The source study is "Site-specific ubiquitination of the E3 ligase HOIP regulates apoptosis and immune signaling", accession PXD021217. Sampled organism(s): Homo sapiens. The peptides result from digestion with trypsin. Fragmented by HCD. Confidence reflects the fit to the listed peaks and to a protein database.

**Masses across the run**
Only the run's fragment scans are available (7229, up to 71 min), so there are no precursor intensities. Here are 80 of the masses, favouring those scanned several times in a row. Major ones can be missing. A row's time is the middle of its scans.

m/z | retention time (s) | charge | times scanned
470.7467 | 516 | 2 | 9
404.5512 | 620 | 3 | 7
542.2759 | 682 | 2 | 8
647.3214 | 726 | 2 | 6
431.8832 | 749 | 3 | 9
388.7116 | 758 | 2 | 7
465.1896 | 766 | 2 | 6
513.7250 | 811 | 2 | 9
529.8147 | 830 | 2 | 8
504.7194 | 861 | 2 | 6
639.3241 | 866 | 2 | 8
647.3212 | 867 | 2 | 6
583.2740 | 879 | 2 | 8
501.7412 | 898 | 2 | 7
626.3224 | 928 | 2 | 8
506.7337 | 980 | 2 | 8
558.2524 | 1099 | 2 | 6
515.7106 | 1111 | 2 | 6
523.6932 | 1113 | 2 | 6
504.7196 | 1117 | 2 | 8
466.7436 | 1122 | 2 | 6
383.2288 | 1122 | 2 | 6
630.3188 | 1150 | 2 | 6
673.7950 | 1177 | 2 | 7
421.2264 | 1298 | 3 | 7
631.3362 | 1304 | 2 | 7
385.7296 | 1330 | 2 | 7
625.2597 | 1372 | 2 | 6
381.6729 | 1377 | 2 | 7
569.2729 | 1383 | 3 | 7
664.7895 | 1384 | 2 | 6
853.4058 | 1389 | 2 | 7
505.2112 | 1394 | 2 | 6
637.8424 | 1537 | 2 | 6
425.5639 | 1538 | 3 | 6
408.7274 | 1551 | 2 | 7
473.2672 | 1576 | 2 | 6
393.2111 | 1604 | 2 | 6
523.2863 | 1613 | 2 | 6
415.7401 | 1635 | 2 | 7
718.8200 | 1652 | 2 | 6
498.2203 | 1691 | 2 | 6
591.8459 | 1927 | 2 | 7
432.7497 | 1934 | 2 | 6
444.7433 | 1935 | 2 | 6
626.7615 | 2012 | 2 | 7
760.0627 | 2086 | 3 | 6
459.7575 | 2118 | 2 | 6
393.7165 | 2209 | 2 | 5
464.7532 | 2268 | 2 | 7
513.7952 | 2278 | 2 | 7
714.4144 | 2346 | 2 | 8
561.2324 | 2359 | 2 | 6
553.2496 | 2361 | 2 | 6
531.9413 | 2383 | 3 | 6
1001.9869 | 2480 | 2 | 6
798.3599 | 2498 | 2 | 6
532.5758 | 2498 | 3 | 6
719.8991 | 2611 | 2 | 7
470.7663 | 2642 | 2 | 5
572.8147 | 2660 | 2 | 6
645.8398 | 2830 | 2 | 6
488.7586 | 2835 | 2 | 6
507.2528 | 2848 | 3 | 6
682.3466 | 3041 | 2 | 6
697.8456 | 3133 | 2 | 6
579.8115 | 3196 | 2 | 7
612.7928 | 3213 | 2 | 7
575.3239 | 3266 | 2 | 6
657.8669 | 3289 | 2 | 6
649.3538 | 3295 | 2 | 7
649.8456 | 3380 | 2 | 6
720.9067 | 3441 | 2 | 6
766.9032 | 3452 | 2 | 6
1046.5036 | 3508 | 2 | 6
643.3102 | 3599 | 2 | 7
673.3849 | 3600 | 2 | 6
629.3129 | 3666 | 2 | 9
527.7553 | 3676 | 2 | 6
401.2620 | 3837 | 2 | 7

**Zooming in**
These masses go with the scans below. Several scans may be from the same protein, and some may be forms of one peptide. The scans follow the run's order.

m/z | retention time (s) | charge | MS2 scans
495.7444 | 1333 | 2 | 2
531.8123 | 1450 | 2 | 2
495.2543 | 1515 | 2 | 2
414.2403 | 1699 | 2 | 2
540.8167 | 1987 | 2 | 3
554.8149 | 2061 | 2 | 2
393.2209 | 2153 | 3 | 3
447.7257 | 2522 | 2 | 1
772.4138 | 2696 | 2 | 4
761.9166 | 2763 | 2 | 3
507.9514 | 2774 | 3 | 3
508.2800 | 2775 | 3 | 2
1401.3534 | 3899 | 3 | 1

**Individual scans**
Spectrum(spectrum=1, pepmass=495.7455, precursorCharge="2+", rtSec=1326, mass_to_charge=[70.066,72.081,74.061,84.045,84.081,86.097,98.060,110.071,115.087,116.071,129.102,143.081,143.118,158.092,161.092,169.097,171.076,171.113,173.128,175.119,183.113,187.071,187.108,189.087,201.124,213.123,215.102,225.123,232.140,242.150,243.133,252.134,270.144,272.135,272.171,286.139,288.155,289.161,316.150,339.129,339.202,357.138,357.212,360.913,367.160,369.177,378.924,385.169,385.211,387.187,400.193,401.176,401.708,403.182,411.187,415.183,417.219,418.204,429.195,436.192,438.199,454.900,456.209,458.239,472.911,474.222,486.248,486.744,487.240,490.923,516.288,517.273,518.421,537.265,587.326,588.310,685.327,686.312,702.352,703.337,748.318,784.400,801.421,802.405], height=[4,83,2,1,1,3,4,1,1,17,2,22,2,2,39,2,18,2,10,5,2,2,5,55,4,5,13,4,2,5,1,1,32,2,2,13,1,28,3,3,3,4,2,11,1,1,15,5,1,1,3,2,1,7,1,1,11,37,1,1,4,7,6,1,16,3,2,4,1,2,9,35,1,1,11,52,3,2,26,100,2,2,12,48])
Peak identities:
703.337 y7
72.081 immonium V
189.087 b2
588.310 y6
802.405 y8
161.092 a2
418.204 y4
517.273 y5
270.144 b3-18
289.161 y3
171.076 b2-18
215.102 VD internal
286.139 VDA internal
173.128 TV-28 internal
403.182 b4
456.209 b5-18
175.119 y1
385.169 b4-18
187.108 VD-28 internal
201.124 TV internal
486.744 precursor-18^2
400.193 y4-18
316.150 TVD internal
685.327 y7-18
474.222 b5
784.400 y8-18
187.071 DA internal
143.118 AV-28 internal
74.061 immonium T
686.312 y7-17
401.176 y4-17
158.092 y1-17
272.135 y3-17
232.140 y2
171.113 AV internal
183.113 TV-18 internal
385.211 VDAV internal
288.155 b3
415.183 DAVQ(deam) internal
401.708 y8^2
387.187 TVDA internal
Sequence: STVDAVQ(deam)GGR (prob. 0.99)
Protein: E3 ubiquitin-protein ligase RNF31 (RNF31, Q96EP0)

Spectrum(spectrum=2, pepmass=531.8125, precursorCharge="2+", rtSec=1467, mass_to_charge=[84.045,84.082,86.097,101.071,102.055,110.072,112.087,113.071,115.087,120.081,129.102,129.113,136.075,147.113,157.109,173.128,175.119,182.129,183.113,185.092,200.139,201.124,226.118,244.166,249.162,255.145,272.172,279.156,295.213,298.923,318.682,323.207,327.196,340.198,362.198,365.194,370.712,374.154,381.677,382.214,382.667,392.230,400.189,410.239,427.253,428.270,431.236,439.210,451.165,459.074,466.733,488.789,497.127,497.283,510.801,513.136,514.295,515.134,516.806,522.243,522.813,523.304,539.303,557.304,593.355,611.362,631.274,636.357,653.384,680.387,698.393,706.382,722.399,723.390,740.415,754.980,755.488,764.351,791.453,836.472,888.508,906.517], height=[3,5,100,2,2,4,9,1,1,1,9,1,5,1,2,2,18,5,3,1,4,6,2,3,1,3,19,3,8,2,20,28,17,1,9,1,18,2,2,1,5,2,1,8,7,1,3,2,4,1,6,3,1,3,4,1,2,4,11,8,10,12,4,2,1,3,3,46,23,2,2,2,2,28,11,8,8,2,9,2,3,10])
Peak identities: no ion series assigned
Sequence: not identified

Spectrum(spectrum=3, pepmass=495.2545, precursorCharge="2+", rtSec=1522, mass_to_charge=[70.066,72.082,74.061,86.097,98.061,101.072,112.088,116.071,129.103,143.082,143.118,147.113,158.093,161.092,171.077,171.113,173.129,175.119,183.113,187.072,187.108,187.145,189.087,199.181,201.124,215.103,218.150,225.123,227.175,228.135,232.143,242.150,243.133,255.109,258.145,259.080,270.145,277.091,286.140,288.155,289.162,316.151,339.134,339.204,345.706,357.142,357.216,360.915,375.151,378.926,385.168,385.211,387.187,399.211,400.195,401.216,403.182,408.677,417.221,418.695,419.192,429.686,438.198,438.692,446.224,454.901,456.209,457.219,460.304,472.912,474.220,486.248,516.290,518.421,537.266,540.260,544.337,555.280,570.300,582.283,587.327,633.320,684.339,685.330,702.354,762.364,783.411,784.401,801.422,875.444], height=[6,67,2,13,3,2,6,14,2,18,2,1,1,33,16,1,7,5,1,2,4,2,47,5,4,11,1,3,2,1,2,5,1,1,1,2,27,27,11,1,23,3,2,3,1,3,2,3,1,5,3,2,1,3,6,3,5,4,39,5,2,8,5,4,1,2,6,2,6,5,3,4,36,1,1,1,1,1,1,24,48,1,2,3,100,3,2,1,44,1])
Relative to scan 1, the neutral mass is about 0.98 Da lighter. Shared peaks include scan 1's b2, b3, b4, b5, y1, y2 and y3. Shifted by that mass: that scan's y4 to 417.221, y5 to 516.290, y6 to 587.327, y7 to 702.354, y8 to 801.422.
Peak identities:
702.354 y7
72.082 immonium V
587.327 y6
189.087 b2
801.422 y8
417.221 y4
516.290 y5
161.092 a2
270.145 b3-18
289.162 y3
171.077 b2-18
286.140 VDA internal
215.103 VD internal
173.129 TV-28 internal
112.088 immonium R-17
456.209 b5-18
400.195 y4-17
175.119 y1
403.182 b4
486.248 precursor-18^2
201.124 TV internal
187.108 VD-28 internal
401.216 y8^2
399.211 y4-18
474.220 b5
316.151 TVD internal
685.330 y7-17
187.072 DA internal
783.411 y8-18
74.061 immonium T
101.072 immonium Q
684.339 y7-18
143.118 AV-28 internal
232.143 y2
385.211 VDAV internal
288.155 b3
570.300 y6-17
183.113 TV-18 internal
171.113 AV internal
387.187 TVDA internal
784.401 y8-17
158.093 y1-17
555.280 b6-18
446.224 a5
228.135 VQ internal
Sequence: STVDAVQGGR (prob. 0.99)
Protein: E3 ubiquitin-protein ligase RNF31 (RNF31, Q96EP0)

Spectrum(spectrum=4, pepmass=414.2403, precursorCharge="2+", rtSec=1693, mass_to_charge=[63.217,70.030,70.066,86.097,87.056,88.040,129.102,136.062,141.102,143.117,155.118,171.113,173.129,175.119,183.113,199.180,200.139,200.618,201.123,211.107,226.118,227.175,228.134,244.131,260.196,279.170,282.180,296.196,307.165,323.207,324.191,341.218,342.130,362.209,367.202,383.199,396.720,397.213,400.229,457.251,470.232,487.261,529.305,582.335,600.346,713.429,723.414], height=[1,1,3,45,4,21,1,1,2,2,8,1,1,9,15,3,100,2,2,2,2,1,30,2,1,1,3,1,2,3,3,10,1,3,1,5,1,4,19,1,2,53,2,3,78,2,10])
Peak identities:
200.139 a2
600.346 y5
487.261 y4
86.097 immonium L/I
228.134 b2
400.229 y3
183.113 LS-18 internal
341.218 b3
175.119 y1
383.199 y3-17
87.056 a1
324.191 b3-17
199.180 LL-28 internal
582.335 y5-18
70.066 immonium P
323.207 b3-18
244.131 y4^2
211.107 b2-17
470.232 y4-17
201.123 LS internal
713.429 y6
226.118 PQ internal
227.175 LL internal
173.129 LS-28 internal
Sequence: NLLSPQR (prob. 0.98)
Protein: E3 ubiquitin-protein ligase RNF31 (RNF31, Q96EP0)

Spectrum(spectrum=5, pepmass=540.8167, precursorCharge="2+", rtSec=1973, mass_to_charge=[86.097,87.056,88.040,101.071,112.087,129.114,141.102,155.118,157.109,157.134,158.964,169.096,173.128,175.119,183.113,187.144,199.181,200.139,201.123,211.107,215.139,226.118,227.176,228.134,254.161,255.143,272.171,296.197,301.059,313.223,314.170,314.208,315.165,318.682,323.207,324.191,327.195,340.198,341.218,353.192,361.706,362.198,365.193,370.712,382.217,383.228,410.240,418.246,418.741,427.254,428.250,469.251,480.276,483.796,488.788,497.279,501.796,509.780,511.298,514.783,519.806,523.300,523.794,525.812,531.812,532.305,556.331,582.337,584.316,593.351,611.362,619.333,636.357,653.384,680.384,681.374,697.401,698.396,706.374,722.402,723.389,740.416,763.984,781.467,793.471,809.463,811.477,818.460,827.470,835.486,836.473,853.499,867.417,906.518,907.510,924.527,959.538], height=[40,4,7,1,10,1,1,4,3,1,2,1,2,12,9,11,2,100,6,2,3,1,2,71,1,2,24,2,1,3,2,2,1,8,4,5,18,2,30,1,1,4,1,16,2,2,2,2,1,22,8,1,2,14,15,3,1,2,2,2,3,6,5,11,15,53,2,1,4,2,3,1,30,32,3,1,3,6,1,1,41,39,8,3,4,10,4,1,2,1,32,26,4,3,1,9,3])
Compared with scan 4, the neutral mass is about 253.15 Da heavier. Recurring here: scan 4's b2, b3 and y1. Shifted by that mass, divided by the ion's charge: scan 4's y3 to 653.384 (y5 here), y4 to 740.416 (y6 here), y4^2 to 370.712 (y6^2 here), y5 to 853.499 (y7 here).
Peak identities:
200.139 a2
228.134 b2
532.305 precursor-17^2
723.389 y6-17
86.097 immonium L/I
740.416 y6
653.384 y5
836.473 y7-17
341.218 b3
636.357 y5-17
853.499 y7
272.171 y2
427.254 y7^2
327.195 y5^2
370.712 y6^2
531.812 precursor-18^2
483.796 y8^2
175.119 y1
809.463 b7
112.087 immonium R-17
183.113 LS-18 internal
428.250 b4
318.682 y5-17^2
201.123 LS internal
324.191 b3-17
362.198 y6-17^2
87.056 a1
323.207 b3-18
906.518 b8
313.223 a3
157.109 y1-18
781.467 a7
382.217 PQR internal
410.240 b4-18
255.143 y2-17
211.107 b2-17
199.181 LL-28 internal
227.176 LL internal
296.197 LLS-18 internal
556.331 y4
173.128 LS-28 internal
314.208 LLS internal
418.246 y7-18^2
469.251 SPQR internal
101.071 immonium Q
361.706 y6-18^2
418.741 y7-17^2
722.402 y6-18
835.486 y7-18
129.114 immonium R
226.118 PQ internal
254.161 y2-18
Sequence: NLLSPQRPR (prob. 0.99)
Protein: E3 ubiquitin-protein ligase RNF31 (RNF31, Q96EP0)

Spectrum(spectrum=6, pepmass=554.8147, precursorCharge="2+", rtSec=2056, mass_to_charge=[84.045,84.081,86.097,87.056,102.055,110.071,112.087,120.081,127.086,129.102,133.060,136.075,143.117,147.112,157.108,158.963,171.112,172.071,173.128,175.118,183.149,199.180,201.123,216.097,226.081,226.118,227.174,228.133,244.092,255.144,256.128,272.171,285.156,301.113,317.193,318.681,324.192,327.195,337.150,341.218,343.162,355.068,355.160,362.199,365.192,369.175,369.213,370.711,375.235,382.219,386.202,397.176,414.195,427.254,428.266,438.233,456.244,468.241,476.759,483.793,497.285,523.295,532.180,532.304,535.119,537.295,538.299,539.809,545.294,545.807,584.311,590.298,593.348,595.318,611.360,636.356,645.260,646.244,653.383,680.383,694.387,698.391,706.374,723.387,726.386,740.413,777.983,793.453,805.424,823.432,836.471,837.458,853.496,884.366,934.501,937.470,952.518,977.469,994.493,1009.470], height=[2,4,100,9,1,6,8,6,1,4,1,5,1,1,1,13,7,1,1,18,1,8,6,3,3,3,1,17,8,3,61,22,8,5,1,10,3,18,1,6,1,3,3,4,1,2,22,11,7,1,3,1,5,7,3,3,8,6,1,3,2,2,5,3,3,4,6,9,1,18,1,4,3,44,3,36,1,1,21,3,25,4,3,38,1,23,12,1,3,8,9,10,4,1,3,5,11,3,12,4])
Against scan 5, this peptide measures about 28.00 Da heavier. Shared peaks include that scan's y2, y5, y5^2, y6, y6^2, y7, y7^2 and y8^2. Moved by the same mass: scan 5's b2 to 256.128, b3 to 369.213, b4 to 456.244, b7 to 837.458, b8 to 934.501.
Peak identities:
86.097 immonium L/I
256.128 b2
723.387 y6-17
636.356 y5-17
740.413 y6
272.171 y2
369.213 b3
653.383 y5
327.195 y5^2
175.118 y1
545.807 precursor-18^2
228.133 a2
370.711 y6^2
837.458 b7
318.681 y5-17^2
836.471 y7-17
87.056 immonium N
112.087 immonium R-17
456.244 b4
199.180 LL-28 internal
427.254 y7^2
201.123 LS internal
341.218 a3
853.496 y7
362.199 y6-17^2
438.233 b4-18
428.266 y3
255.144 y2-17
483.793 y8^2
934.501 b8
226.118 PQ internal
84.045 immonium Q-17
157.108 y1-18
227.174 LL internal
173.128 LS-28 internal
382.219 PQR internal
Sequence: (fo)-NLLSPQRPR (prob. 0.85); else another sequence or form (prob. 0.15)
Protein: E3 ubiquitin-protein ligase RNF31 (RNF31, Q96EP0)

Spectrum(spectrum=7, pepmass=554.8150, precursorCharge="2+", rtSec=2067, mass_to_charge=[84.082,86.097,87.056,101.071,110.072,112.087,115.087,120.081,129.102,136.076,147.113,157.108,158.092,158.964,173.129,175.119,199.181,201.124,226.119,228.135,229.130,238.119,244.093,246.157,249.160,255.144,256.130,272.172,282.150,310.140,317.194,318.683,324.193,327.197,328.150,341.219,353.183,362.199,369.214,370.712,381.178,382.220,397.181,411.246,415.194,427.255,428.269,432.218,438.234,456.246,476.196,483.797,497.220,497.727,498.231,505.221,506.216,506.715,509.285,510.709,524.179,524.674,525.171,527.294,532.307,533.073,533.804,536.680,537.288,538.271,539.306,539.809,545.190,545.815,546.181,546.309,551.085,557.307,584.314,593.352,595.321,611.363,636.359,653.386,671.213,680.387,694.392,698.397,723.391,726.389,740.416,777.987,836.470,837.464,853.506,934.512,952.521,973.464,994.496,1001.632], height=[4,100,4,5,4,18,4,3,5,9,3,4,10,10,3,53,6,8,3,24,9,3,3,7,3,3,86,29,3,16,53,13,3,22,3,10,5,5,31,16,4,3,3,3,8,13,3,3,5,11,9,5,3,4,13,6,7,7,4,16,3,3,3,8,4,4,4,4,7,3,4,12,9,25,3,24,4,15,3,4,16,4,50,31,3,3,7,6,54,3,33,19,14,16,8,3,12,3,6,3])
The same precursor as scan 6 and at about the same time. Shared peaks include that scan's y3, y5, y5^2, y6, y6^2, y7, y7^2 and y8^2.
Peak identities:
86.097 immonium L/I
256.130 b2
723.391 y6-17
175.119 y1
636.359 y5-17
740.416 y6
653.386 y5
369.214 b3
272.172 y2
545.815 precursor-18^2
228.135 a2
327.197 y5^2
112.087 immonium R-17
837.464 b7
370.712 y6^2
836.470 y7-17
427.255 y7^2
318.683 y5-17^2
456.246 b4
341.219 a3
158.092 y1-17
201.124 LS internal
853.506 y7
362.199 y6-17^2
438.234 b4-18
101.071 immonium Q
483.797 y8^2
157.108 y1-18
539.306 y4-17
87.056 immonium N
226.119 PQ internal
255.144 y2-17
238.119 b2-18
411.246 y3-17
934.512 b8
382.220 PQR internal
173.129 LS-28 internal
428.269 y3
Sequence: (fo)-NLLSPQRPR (prob. 0.90)
Protein: E3 ubiquitin-protein ligase RNF31 (RNF31, Q96EP0)

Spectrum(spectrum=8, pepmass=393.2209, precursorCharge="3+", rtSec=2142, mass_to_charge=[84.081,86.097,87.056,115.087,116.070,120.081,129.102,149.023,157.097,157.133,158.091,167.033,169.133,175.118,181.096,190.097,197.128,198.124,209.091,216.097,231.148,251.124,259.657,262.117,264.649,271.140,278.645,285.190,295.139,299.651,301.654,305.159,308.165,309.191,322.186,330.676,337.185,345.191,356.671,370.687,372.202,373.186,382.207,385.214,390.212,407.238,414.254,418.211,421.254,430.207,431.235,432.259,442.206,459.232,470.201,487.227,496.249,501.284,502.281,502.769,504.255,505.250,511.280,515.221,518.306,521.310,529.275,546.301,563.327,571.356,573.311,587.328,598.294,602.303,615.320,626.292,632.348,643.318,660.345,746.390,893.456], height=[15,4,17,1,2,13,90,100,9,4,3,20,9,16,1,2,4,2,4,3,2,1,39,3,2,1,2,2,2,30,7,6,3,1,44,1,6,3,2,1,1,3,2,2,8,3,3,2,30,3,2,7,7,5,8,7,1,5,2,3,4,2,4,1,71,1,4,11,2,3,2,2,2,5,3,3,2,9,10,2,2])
Peak identities:
129.102 a2
518.306 y4
322.186 y2
259.657 y4^2
421.254 y3
87.056 immonium N
175.118 y1
84.081 immonium K-17
120.081 immonium F
546.301 b5
660.345 b6
169.133 PV-28 internal
157.097 b2
643.318 b6-17
390.212 KFN internal
432.259 b4
305.159 y2-17
501.284 y4-17
511.280 y8^2
529.275 b5-17
504.255 KFNN internal
197.128 PV internal
502.769 y8-17^2
308.165 y5-17^2
158.091 y1-17
615.320 y5-17
262.117 FN internal
264.649 b5-18^2
746.390 y6
893.456 y7
285.190 b3
632.348 y5
330.676 b6^2
370.687 b7-17^2
Sequence: GVKFNNPVFR (prob. 0.99)
Protein: E3 ubiquitin-protein ligase RNF31 (RNF31, Q96EP0)

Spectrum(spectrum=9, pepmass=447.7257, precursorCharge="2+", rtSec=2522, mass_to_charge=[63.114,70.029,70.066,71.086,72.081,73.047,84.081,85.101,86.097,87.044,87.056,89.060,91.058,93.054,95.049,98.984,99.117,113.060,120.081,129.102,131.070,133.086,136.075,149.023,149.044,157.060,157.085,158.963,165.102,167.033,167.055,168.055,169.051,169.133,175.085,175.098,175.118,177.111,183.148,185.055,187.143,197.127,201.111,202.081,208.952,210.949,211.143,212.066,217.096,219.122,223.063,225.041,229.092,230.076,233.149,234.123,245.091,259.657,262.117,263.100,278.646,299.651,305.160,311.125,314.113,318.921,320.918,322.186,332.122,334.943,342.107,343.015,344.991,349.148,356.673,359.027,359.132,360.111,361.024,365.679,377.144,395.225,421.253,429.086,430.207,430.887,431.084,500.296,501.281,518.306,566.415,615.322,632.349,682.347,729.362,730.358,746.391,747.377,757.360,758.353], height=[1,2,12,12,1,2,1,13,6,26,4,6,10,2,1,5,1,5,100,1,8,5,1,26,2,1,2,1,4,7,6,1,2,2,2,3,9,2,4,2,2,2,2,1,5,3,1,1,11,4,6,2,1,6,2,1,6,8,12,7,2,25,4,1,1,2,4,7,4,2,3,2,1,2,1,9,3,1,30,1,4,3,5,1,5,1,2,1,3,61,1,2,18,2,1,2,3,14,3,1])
Compared with scan 8, the neutral mass is about 283.20 Da lighter. Shared peaks include that scan's y1, y2, y3, y4, y4^2 and y5. Shifted by that mass: that scan's b5 to 263.100 (b2 here), b6 to 377.144 (b3 here).
Peak identities:
120.081 immonium F
518.306 y4
632.349 y5
747.377 y6
70.066 immonium P
175.118 y1
259.657 y4^2
263.100 b2
322.186 y2
245.091 b2-18
230.076 N(deam)N internal
421.253 y3
377.144 b3
87.056 immonium N
305.160 y2-17
359.132 b3-18
501.281 y4-17
615.322 y5-17
169.133 PV-28 internal
197.127 PV internal
349.148 a3
202.081 N(deam)N-28 internal
72.081 immonium V
500.296 y4-18
365.679 y6-17^2
Sequence: FN(deam)NPVFR (prob. 0.95)
Protein: E3 ubiquitin-protein ligase RNF31 (RNF31, Q96EP0)

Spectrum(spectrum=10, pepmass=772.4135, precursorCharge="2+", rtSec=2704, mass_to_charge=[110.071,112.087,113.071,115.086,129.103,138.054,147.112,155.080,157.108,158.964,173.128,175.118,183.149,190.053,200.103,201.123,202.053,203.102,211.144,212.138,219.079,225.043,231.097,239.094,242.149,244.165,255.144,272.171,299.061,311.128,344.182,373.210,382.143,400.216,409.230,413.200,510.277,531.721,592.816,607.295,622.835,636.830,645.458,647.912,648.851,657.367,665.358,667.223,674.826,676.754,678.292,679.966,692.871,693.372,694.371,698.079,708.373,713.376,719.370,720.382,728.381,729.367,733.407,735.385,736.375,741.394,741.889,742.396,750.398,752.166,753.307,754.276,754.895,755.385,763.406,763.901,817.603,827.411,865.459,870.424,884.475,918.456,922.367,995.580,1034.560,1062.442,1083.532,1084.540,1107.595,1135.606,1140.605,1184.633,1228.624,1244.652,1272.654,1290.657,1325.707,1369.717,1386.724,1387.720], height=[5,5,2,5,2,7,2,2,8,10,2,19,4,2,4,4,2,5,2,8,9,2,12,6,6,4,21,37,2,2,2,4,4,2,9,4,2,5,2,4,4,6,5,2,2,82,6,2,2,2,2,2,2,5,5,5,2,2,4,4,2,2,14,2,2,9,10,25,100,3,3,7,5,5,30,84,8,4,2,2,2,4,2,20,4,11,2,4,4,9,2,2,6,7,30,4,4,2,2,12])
Peak identities: no ion series assigned
Sequence: none found

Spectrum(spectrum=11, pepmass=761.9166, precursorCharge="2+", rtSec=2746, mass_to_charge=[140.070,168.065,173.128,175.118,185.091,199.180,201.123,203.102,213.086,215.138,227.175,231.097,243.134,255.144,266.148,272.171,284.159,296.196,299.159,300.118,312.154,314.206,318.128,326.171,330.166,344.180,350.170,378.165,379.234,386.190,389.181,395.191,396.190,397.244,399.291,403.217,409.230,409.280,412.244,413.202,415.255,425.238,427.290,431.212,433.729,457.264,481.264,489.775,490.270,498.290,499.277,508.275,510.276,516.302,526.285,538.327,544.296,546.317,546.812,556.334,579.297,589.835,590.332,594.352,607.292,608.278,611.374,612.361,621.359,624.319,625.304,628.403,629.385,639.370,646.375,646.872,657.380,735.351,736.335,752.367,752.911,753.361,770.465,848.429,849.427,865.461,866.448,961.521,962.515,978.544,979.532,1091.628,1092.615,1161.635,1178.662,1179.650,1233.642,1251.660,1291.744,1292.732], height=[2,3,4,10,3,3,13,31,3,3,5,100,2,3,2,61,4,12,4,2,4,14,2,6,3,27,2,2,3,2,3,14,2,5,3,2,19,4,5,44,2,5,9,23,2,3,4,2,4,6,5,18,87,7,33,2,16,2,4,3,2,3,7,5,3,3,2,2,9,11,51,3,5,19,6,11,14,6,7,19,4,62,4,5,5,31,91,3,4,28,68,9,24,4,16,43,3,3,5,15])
Peak identities:
231.097 b2
866.448 y7
510.276 y4
979.532 y8
753.361 y6
272.171 y2
625.304 y5
413.202 b4-18
1179.650 y10
526.285 b5-18
203.102 a2
344.180 b3
1092.615 y9
431.212 b4
409.230 y3
639.370 b6-18
544.296 b5
1292.732 y11
314.206 LSL internal
657.380 b6
201.123 LS internal
296.196 LSL-18 internal
646.872 y11^2
175.118 y1
427.290 LSLL internal
736.335 y6-17
516.302 a5
590.332 y10^2
326.171 b3-18
735.351 y6-18
629.385 a6
227.175 LL internal
849.427 y7-17
848.429 y7-18
312.154 ELS-18 internal
752.911 precursor-18^2
481.264 y8-18^2
962.515 y8-17
173.128 LS-28 internal
490.270 y8^2
1161.635 y10-18
770.465 b7
546.812 y9^2
961.521 y8-18
1251.660 b11
607.292 y5-18
608.278 y5-17
215.138 EL-28 internal
213.086 b2-18
255.144 y2-17
1233.642 b11-18
199.180 LL-28 internal
330.166 ELS internal
243.134 EL internal
433.729 y7^2
403.217 a4
Sequence: TELSLLLQN(deam)THPR (prob. 0.99)
Protein: E3 ubiquitin-protein ligase RNF31 (RNF31, Q96EP0)

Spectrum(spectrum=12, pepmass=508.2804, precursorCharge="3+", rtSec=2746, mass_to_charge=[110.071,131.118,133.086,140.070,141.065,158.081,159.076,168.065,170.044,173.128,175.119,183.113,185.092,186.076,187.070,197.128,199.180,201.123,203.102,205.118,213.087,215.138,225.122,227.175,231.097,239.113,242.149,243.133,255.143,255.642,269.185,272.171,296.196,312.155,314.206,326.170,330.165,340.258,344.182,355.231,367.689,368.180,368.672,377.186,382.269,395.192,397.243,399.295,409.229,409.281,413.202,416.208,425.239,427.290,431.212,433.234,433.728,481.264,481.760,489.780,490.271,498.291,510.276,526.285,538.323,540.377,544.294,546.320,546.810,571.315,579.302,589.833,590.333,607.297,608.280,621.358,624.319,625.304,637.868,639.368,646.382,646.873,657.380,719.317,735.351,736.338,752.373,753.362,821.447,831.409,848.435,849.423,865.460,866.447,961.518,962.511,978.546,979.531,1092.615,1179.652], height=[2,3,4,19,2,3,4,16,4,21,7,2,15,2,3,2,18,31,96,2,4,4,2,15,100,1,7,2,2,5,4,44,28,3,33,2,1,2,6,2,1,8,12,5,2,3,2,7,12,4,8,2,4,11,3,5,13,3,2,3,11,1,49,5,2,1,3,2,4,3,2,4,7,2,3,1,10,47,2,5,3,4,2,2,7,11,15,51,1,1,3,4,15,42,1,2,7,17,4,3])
Same neutral mass as scan 11, at another charge and at about the same time. The peaks in common include that scan's y7^2, y8, y8^2, y9, y9^2, y10, y10^2 and y11^2.
Peak identities:
231.097 b2
203.102 a2
753.362 y6
510.276 y4
625.304 y5
272.171 y2
866.447 y7
314.206 LSL internal
201.123 LS internal
296.196 LSL-18 internal
173.128 LS-28 internal
199.180 LL-28 internal
979.531 y8
227.175 LL internal
433.728 y7^2
368.672 y6-17^2
409.229 y3
427.290 LSLL internal
490.271 y8^2
736.338 y6-17
368.180 y6-18^2
413.202 b4-18
242.149 LQ internal
735.351 y6-18
590.333 y10^2
175.119 y1
344.182 b3
526.285 b5-18
377.186 y6^2
255.642 y4^2
639.368 b6-18
213.087 b2-18
546.810 y9^2
646.873 y11^2
849.423 y7-17
1092.615 y9
215.138 EL-28 internal
431.212 b4
848.435 y7-18
608.280 y5-17
312.155 ELS-18 internal
544.294 b5
481.264 y8-18^2
1179.652 y10
962.511 y8-17
110.071 immonium H
355.231 LLQ internal
607.297 y5-18
326.170 b3-18
243.133 EL internal
225.122 EL-18 internal
481.760 y8-17^2
657.380 b6
340.258 LLL internal
183.113 LS-18 internal
255.143 y2-17
637.868 y11-18^2
205.118 y3^2
961.518 y8-18
330.165 ELS internal
239.113 TH internal
Sequence: TELSLLLQN(deam)THPR (prob. 0.98)
Protein: E3 ubiquitin-protein ligase RNF31 (RNF31, Q96EP0)

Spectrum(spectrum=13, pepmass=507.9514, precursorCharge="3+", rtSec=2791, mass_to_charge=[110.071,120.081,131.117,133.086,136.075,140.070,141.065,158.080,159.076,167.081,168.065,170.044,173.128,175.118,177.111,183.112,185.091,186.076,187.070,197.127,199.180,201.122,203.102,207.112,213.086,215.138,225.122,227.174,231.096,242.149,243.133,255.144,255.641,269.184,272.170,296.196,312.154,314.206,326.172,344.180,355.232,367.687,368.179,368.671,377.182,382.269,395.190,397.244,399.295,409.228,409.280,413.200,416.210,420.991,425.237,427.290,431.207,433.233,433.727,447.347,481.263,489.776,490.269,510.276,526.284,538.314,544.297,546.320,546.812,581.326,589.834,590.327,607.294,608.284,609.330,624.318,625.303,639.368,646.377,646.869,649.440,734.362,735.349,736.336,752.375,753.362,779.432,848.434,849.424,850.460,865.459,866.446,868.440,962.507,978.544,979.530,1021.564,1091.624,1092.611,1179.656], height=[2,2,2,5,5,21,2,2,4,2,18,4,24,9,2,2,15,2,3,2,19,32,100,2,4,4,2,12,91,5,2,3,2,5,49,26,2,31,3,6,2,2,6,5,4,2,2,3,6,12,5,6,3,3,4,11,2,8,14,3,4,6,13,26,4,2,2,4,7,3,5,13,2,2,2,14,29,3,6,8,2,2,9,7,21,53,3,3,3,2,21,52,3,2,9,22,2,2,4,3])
Relative to scan 11, this peptide measures about 0.99 Da lighter. The peaks in common include that scan's b2, b3, b4, b5, y1, y2, y3 and y4. Shifted by that mass, divided by the ion's charge: scan 11's y5 to 624.318, y6 to 752.375, y7 to 865.459, y7^2 to 433.233, y8 to 978.544.
Peak identities:
203.102 a2
231.096 b2
272.170 y2
201.122 LS internal
314.206 LSL internal
296.196 LSL-18 internal
510.276 y4
173.128 LS-28 internal
865.459 y7
752.375 y6
199.180 LL-28 internal
624.318 y5
227.174 LL internal
409.228 y3
427.290 LSLL internal
978.544 y8
735.349 y6-17
175.118 y1
433.233 y7^2
368.179 y6-17^2
413.200 b4-18
646.377 y11^2
489.776 y8^2
344.180 b3
242.149 LQ internal
589.834 y10^2
215.138 EL-28 internal
213.086 b2-18
526.284 b5-18
481.263 y8-17^2
546.320 y9^2
639.368 b6-18
848.434 y7-17
326.172 b3-18
255.144 y2-17
581.326 y10-17^2
255.641 y4^2
544.297 b5
431.207 b4
355.232 LLQ internal
367.687 y6-18^2
110.071 immonium H
1091.624 y9
243.133 EL internal
607.294 y5-17
183.112 LS-18 internal
225.122 EL-18 internal
734.362 y6-18
Sequence: TELSLLLQNTHPR (prob. 0.99)
Protein: E3 ubiquitin-protein ligase RNF31 (RNF31, Q96EP0)

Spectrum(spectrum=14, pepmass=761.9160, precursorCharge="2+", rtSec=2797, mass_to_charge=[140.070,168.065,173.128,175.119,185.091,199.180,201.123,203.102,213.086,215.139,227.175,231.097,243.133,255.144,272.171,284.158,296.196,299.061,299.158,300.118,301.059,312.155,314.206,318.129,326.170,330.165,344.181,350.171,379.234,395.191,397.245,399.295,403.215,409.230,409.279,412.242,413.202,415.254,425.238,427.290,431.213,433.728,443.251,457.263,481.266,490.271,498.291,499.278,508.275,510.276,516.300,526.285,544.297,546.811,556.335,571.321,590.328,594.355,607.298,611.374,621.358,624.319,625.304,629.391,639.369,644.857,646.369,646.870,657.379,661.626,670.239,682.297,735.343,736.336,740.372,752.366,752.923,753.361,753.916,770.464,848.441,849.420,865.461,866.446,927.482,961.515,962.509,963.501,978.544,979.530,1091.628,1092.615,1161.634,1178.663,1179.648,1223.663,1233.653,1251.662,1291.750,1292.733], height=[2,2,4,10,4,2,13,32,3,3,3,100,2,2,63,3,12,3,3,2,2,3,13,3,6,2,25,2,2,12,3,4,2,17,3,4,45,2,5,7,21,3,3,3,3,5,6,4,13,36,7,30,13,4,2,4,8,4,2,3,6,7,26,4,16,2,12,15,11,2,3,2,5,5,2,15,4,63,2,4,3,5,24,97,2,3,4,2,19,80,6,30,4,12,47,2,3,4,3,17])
Same precursor as scan 11. Shared peaks include scan 11's y8, y8^2, y9, y9^2, y10, y10^2, y11 and y11^2.
Peak identities:
231.097 b2
866.446 y7
979.530 y8
272.171 y2
753.361 y6
1179.648 y10
413.202 b4-18
510.276 y4
203.102 a2
526.285 b5-18
1092.615 y9
625.304 y5
344.181 b3
431.213 b4
1292.733 y11
409.230 y3
639.369 b6-18
646.870 y11^2
314.206 LSL internal
201.123 LS internal
544.297 b5
296.196 LSL-18 internal
657.379 b6
175.119 y1
590.328 y10^2
427.290 LSLL internal
516.300 a5
326.170 b3-18
849.420 y7-17
736.336 y6-17
490.271 y8^2
1251.662 b11
546.811 y9^2
770.464 b7
962.509 y8-17
173.128 LS-28 internal
1161.634 y10-18
312.155 ELS-18 internal
848.441 y7-18
1233.653 b11-18
433.728 y7^2
213.086 b2-18
227.175 LL internal
215.139 EL-28 internal
481.266 y8-18^2
443.251 ELSL internal
961.515 y8-18
243.133 EL internal
1223.663 a11
330.165 ELS internal
199.180 LL-28 internal
255.144 y2-17
403.215 a4
607.298 y5-18
Sequence: TELSLLLQN(deam)THPR (prob. 0.95)
Protein: E3 ubiquitin-protein ligase RNF31 (RNF31, Q96EP0)

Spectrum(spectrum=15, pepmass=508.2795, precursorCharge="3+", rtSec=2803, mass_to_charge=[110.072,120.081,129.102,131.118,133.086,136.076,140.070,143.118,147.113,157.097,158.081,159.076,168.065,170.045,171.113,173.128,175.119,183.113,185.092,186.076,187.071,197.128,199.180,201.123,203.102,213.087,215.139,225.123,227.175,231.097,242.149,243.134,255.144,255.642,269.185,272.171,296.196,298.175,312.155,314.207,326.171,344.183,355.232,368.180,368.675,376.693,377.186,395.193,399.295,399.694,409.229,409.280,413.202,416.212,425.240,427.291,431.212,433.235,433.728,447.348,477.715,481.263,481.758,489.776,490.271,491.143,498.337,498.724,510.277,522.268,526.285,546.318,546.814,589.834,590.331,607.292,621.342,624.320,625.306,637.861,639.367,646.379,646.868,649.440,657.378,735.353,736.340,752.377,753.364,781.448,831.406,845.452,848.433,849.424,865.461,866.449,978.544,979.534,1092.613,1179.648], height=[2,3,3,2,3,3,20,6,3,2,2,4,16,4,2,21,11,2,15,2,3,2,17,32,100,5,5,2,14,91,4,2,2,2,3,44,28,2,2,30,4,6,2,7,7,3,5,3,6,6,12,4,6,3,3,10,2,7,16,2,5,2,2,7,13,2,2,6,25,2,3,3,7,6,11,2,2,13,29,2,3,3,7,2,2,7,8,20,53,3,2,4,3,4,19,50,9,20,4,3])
The same neutral mass as scan 14, at another charge and at about the same time. Recurring here: that scan's y7^2, y8, y8^2, y9, y9^2, y10, y10^2 and y11^2.
Peak identities:
203.102 a2
231.097 b2
753.364 y6
866.449 y7
272.171 y2
201.123 LS internal
314.207 LSL internal
625.306 y5
296.196 LSL-18 internal
510.277 y4
173.128 LS-28 internal
979.534 y8
199.180 LL-28 internal
433.728 y7^2
227.175 LL internal
490.271 y8^2
409.229 y3
175.119 y1
590.331 y10^2
427.291 LSLL internal
736.340 y6-17
546.814 y9^2
368.675 y6-17^2
368.180 y6-18^2
646.868 y11^2
735.353 y6-18
344.183 b3
413.202 b4-18
377.186 y6^2
215.139 EL-28 internal
213.087 b2-18
242.149 LQ internal
1092.613 y9
849.424 y7-17
326.171 b3-18
526.285 b5-18
1179.648 y10
848.433 y7-18
639.367 b6-18
110.072 immonium H
225.123 EL-18 internal
637.861 y11-18^2
657.378 b6
607.292 y5-18
255.144 y2-17
243.134 EL internal
255.642 y4^2
431.212 b4
481.263 y8-18^2
355.232 LLQ internal
481.758 y8-17^2
183.113 LS-18 internal
Sequence: TELSLLLQN(deam)THPR (prob. 0.70); else TELSLLLQ(deam)NTHPR (prob. 0.25)
Protein: E3 ubiquitin-protein ligase RNF31 (RNF31, Q96EP0)

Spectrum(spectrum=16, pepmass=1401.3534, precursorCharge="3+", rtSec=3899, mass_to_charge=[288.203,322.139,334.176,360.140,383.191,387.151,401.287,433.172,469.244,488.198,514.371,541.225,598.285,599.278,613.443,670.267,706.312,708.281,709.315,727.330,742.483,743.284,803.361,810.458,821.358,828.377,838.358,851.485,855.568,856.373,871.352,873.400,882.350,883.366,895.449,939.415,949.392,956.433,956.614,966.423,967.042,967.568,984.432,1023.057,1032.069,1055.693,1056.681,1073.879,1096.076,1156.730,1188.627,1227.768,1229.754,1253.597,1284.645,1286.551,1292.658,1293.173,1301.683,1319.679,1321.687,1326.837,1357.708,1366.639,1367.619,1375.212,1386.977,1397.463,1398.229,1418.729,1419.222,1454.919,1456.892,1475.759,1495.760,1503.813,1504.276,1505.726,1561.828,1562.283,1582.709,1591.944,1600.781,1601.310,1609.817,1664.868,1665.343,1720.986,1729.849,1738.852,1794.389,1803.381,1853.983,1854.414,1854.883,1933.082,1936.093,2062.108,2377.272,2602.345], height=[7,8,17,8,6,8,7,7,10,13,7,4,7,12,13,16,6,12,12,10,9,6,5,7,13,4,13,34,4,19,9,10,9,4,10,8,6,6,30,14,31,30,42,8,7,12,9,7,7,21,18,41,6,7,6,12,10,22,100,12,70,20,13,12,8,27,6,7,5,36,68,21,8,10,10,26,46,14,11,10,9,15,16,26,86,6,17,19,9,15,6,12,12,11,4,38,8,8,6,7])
Peak identities:
1301.683 y23^2
1609.817 y29^2
1419.222 y25^2 isotope
984.432 b8
1227.768 y11
1933.082 y17
1418.729 y25^2
967.042 y17^2
956.614 y8
1375.212 y24^2
1601.310 y29-17^2
1293.173 y23-17^2
1156.730 y10
1326.837 y12
1720.986 y15
856.373 b7
1188.627 y21^2
1665.343 y30-17^2
334.176 b3
670.267 PEGQEE internal
1591.944 y14
966.423 b8-18
613.443 y5
838.358 b7-18
488.198 TEEQ internal
1055.693 y9
709.315 b6-18
1292.658 y23-18^2
727.330 b6
742.483 y6
1582.709 b14-18
1729.849 y31-17^2
360.140 TEE internal
2062.108 y18
387.151 EEQ internal
1023.057 y18-17^2
322.139 GYT internal
401.287 y3
288.203 y2
514.371 y4
598.285 b5
2602.345 y23
1096.076 y19^2
383.191 PDGL internal
706.312 PDEHQV internal
1794.389 y32-17^2
956.433 a8
828.377 a7
541.225 PEGQE internal
855.568 y7
Sequence: LYGYTEEQPDGLSFPEGQEEPDEHQVATVTLEVLLLR (prob. 0.99)
Protein: E3 ubiquitin-protein ligase RNF31 (RNF31, Q96EP0)

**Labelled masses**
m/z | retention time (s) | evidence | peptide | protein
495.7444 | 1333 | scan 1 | STVDAVQ(deam)GGR | RNF31
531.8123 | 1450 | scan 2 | unassigned | -
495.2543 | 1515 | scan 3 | STVDAVQGGR | RNF31
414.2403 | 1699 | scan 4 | NLLSPQR | RNF31
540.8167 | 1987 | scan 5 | NLLSPQRPR | RNF31
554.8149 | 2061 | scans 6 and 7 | (fo)-NLLSPQRPR | RNF31
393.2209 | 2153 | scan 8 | GVKFNNPVFR | RNF31
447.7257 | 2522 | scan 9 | FN(deam)NPVFR | RNF31
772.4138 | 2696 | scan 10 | unassigned | -
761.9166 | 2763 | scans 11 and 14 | TELSLLLQN(deam)THPR | RNF31
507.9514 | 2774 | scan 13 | TELSLLLQNTHPR | RNF31
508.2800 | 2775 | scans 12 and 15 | TELSLLLQN(deam)THPR | RNF31
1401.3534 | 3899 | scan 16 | LYGYTEEQPDGLSFPEGQEEPDEHQVATVTLEVLLLR | RNF31

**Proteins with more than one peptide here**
- Scans 1, 3, 4, 5, 6, 7, 8, 9, 11, 12, 13, 14, 15 and 16: 7 peptides of E3 ubiquitin-protein ligase RNF31 (RNF31, Q96EP0). These scans cover residues 85-93, 97-116 and 121-170 of its 1072 residues.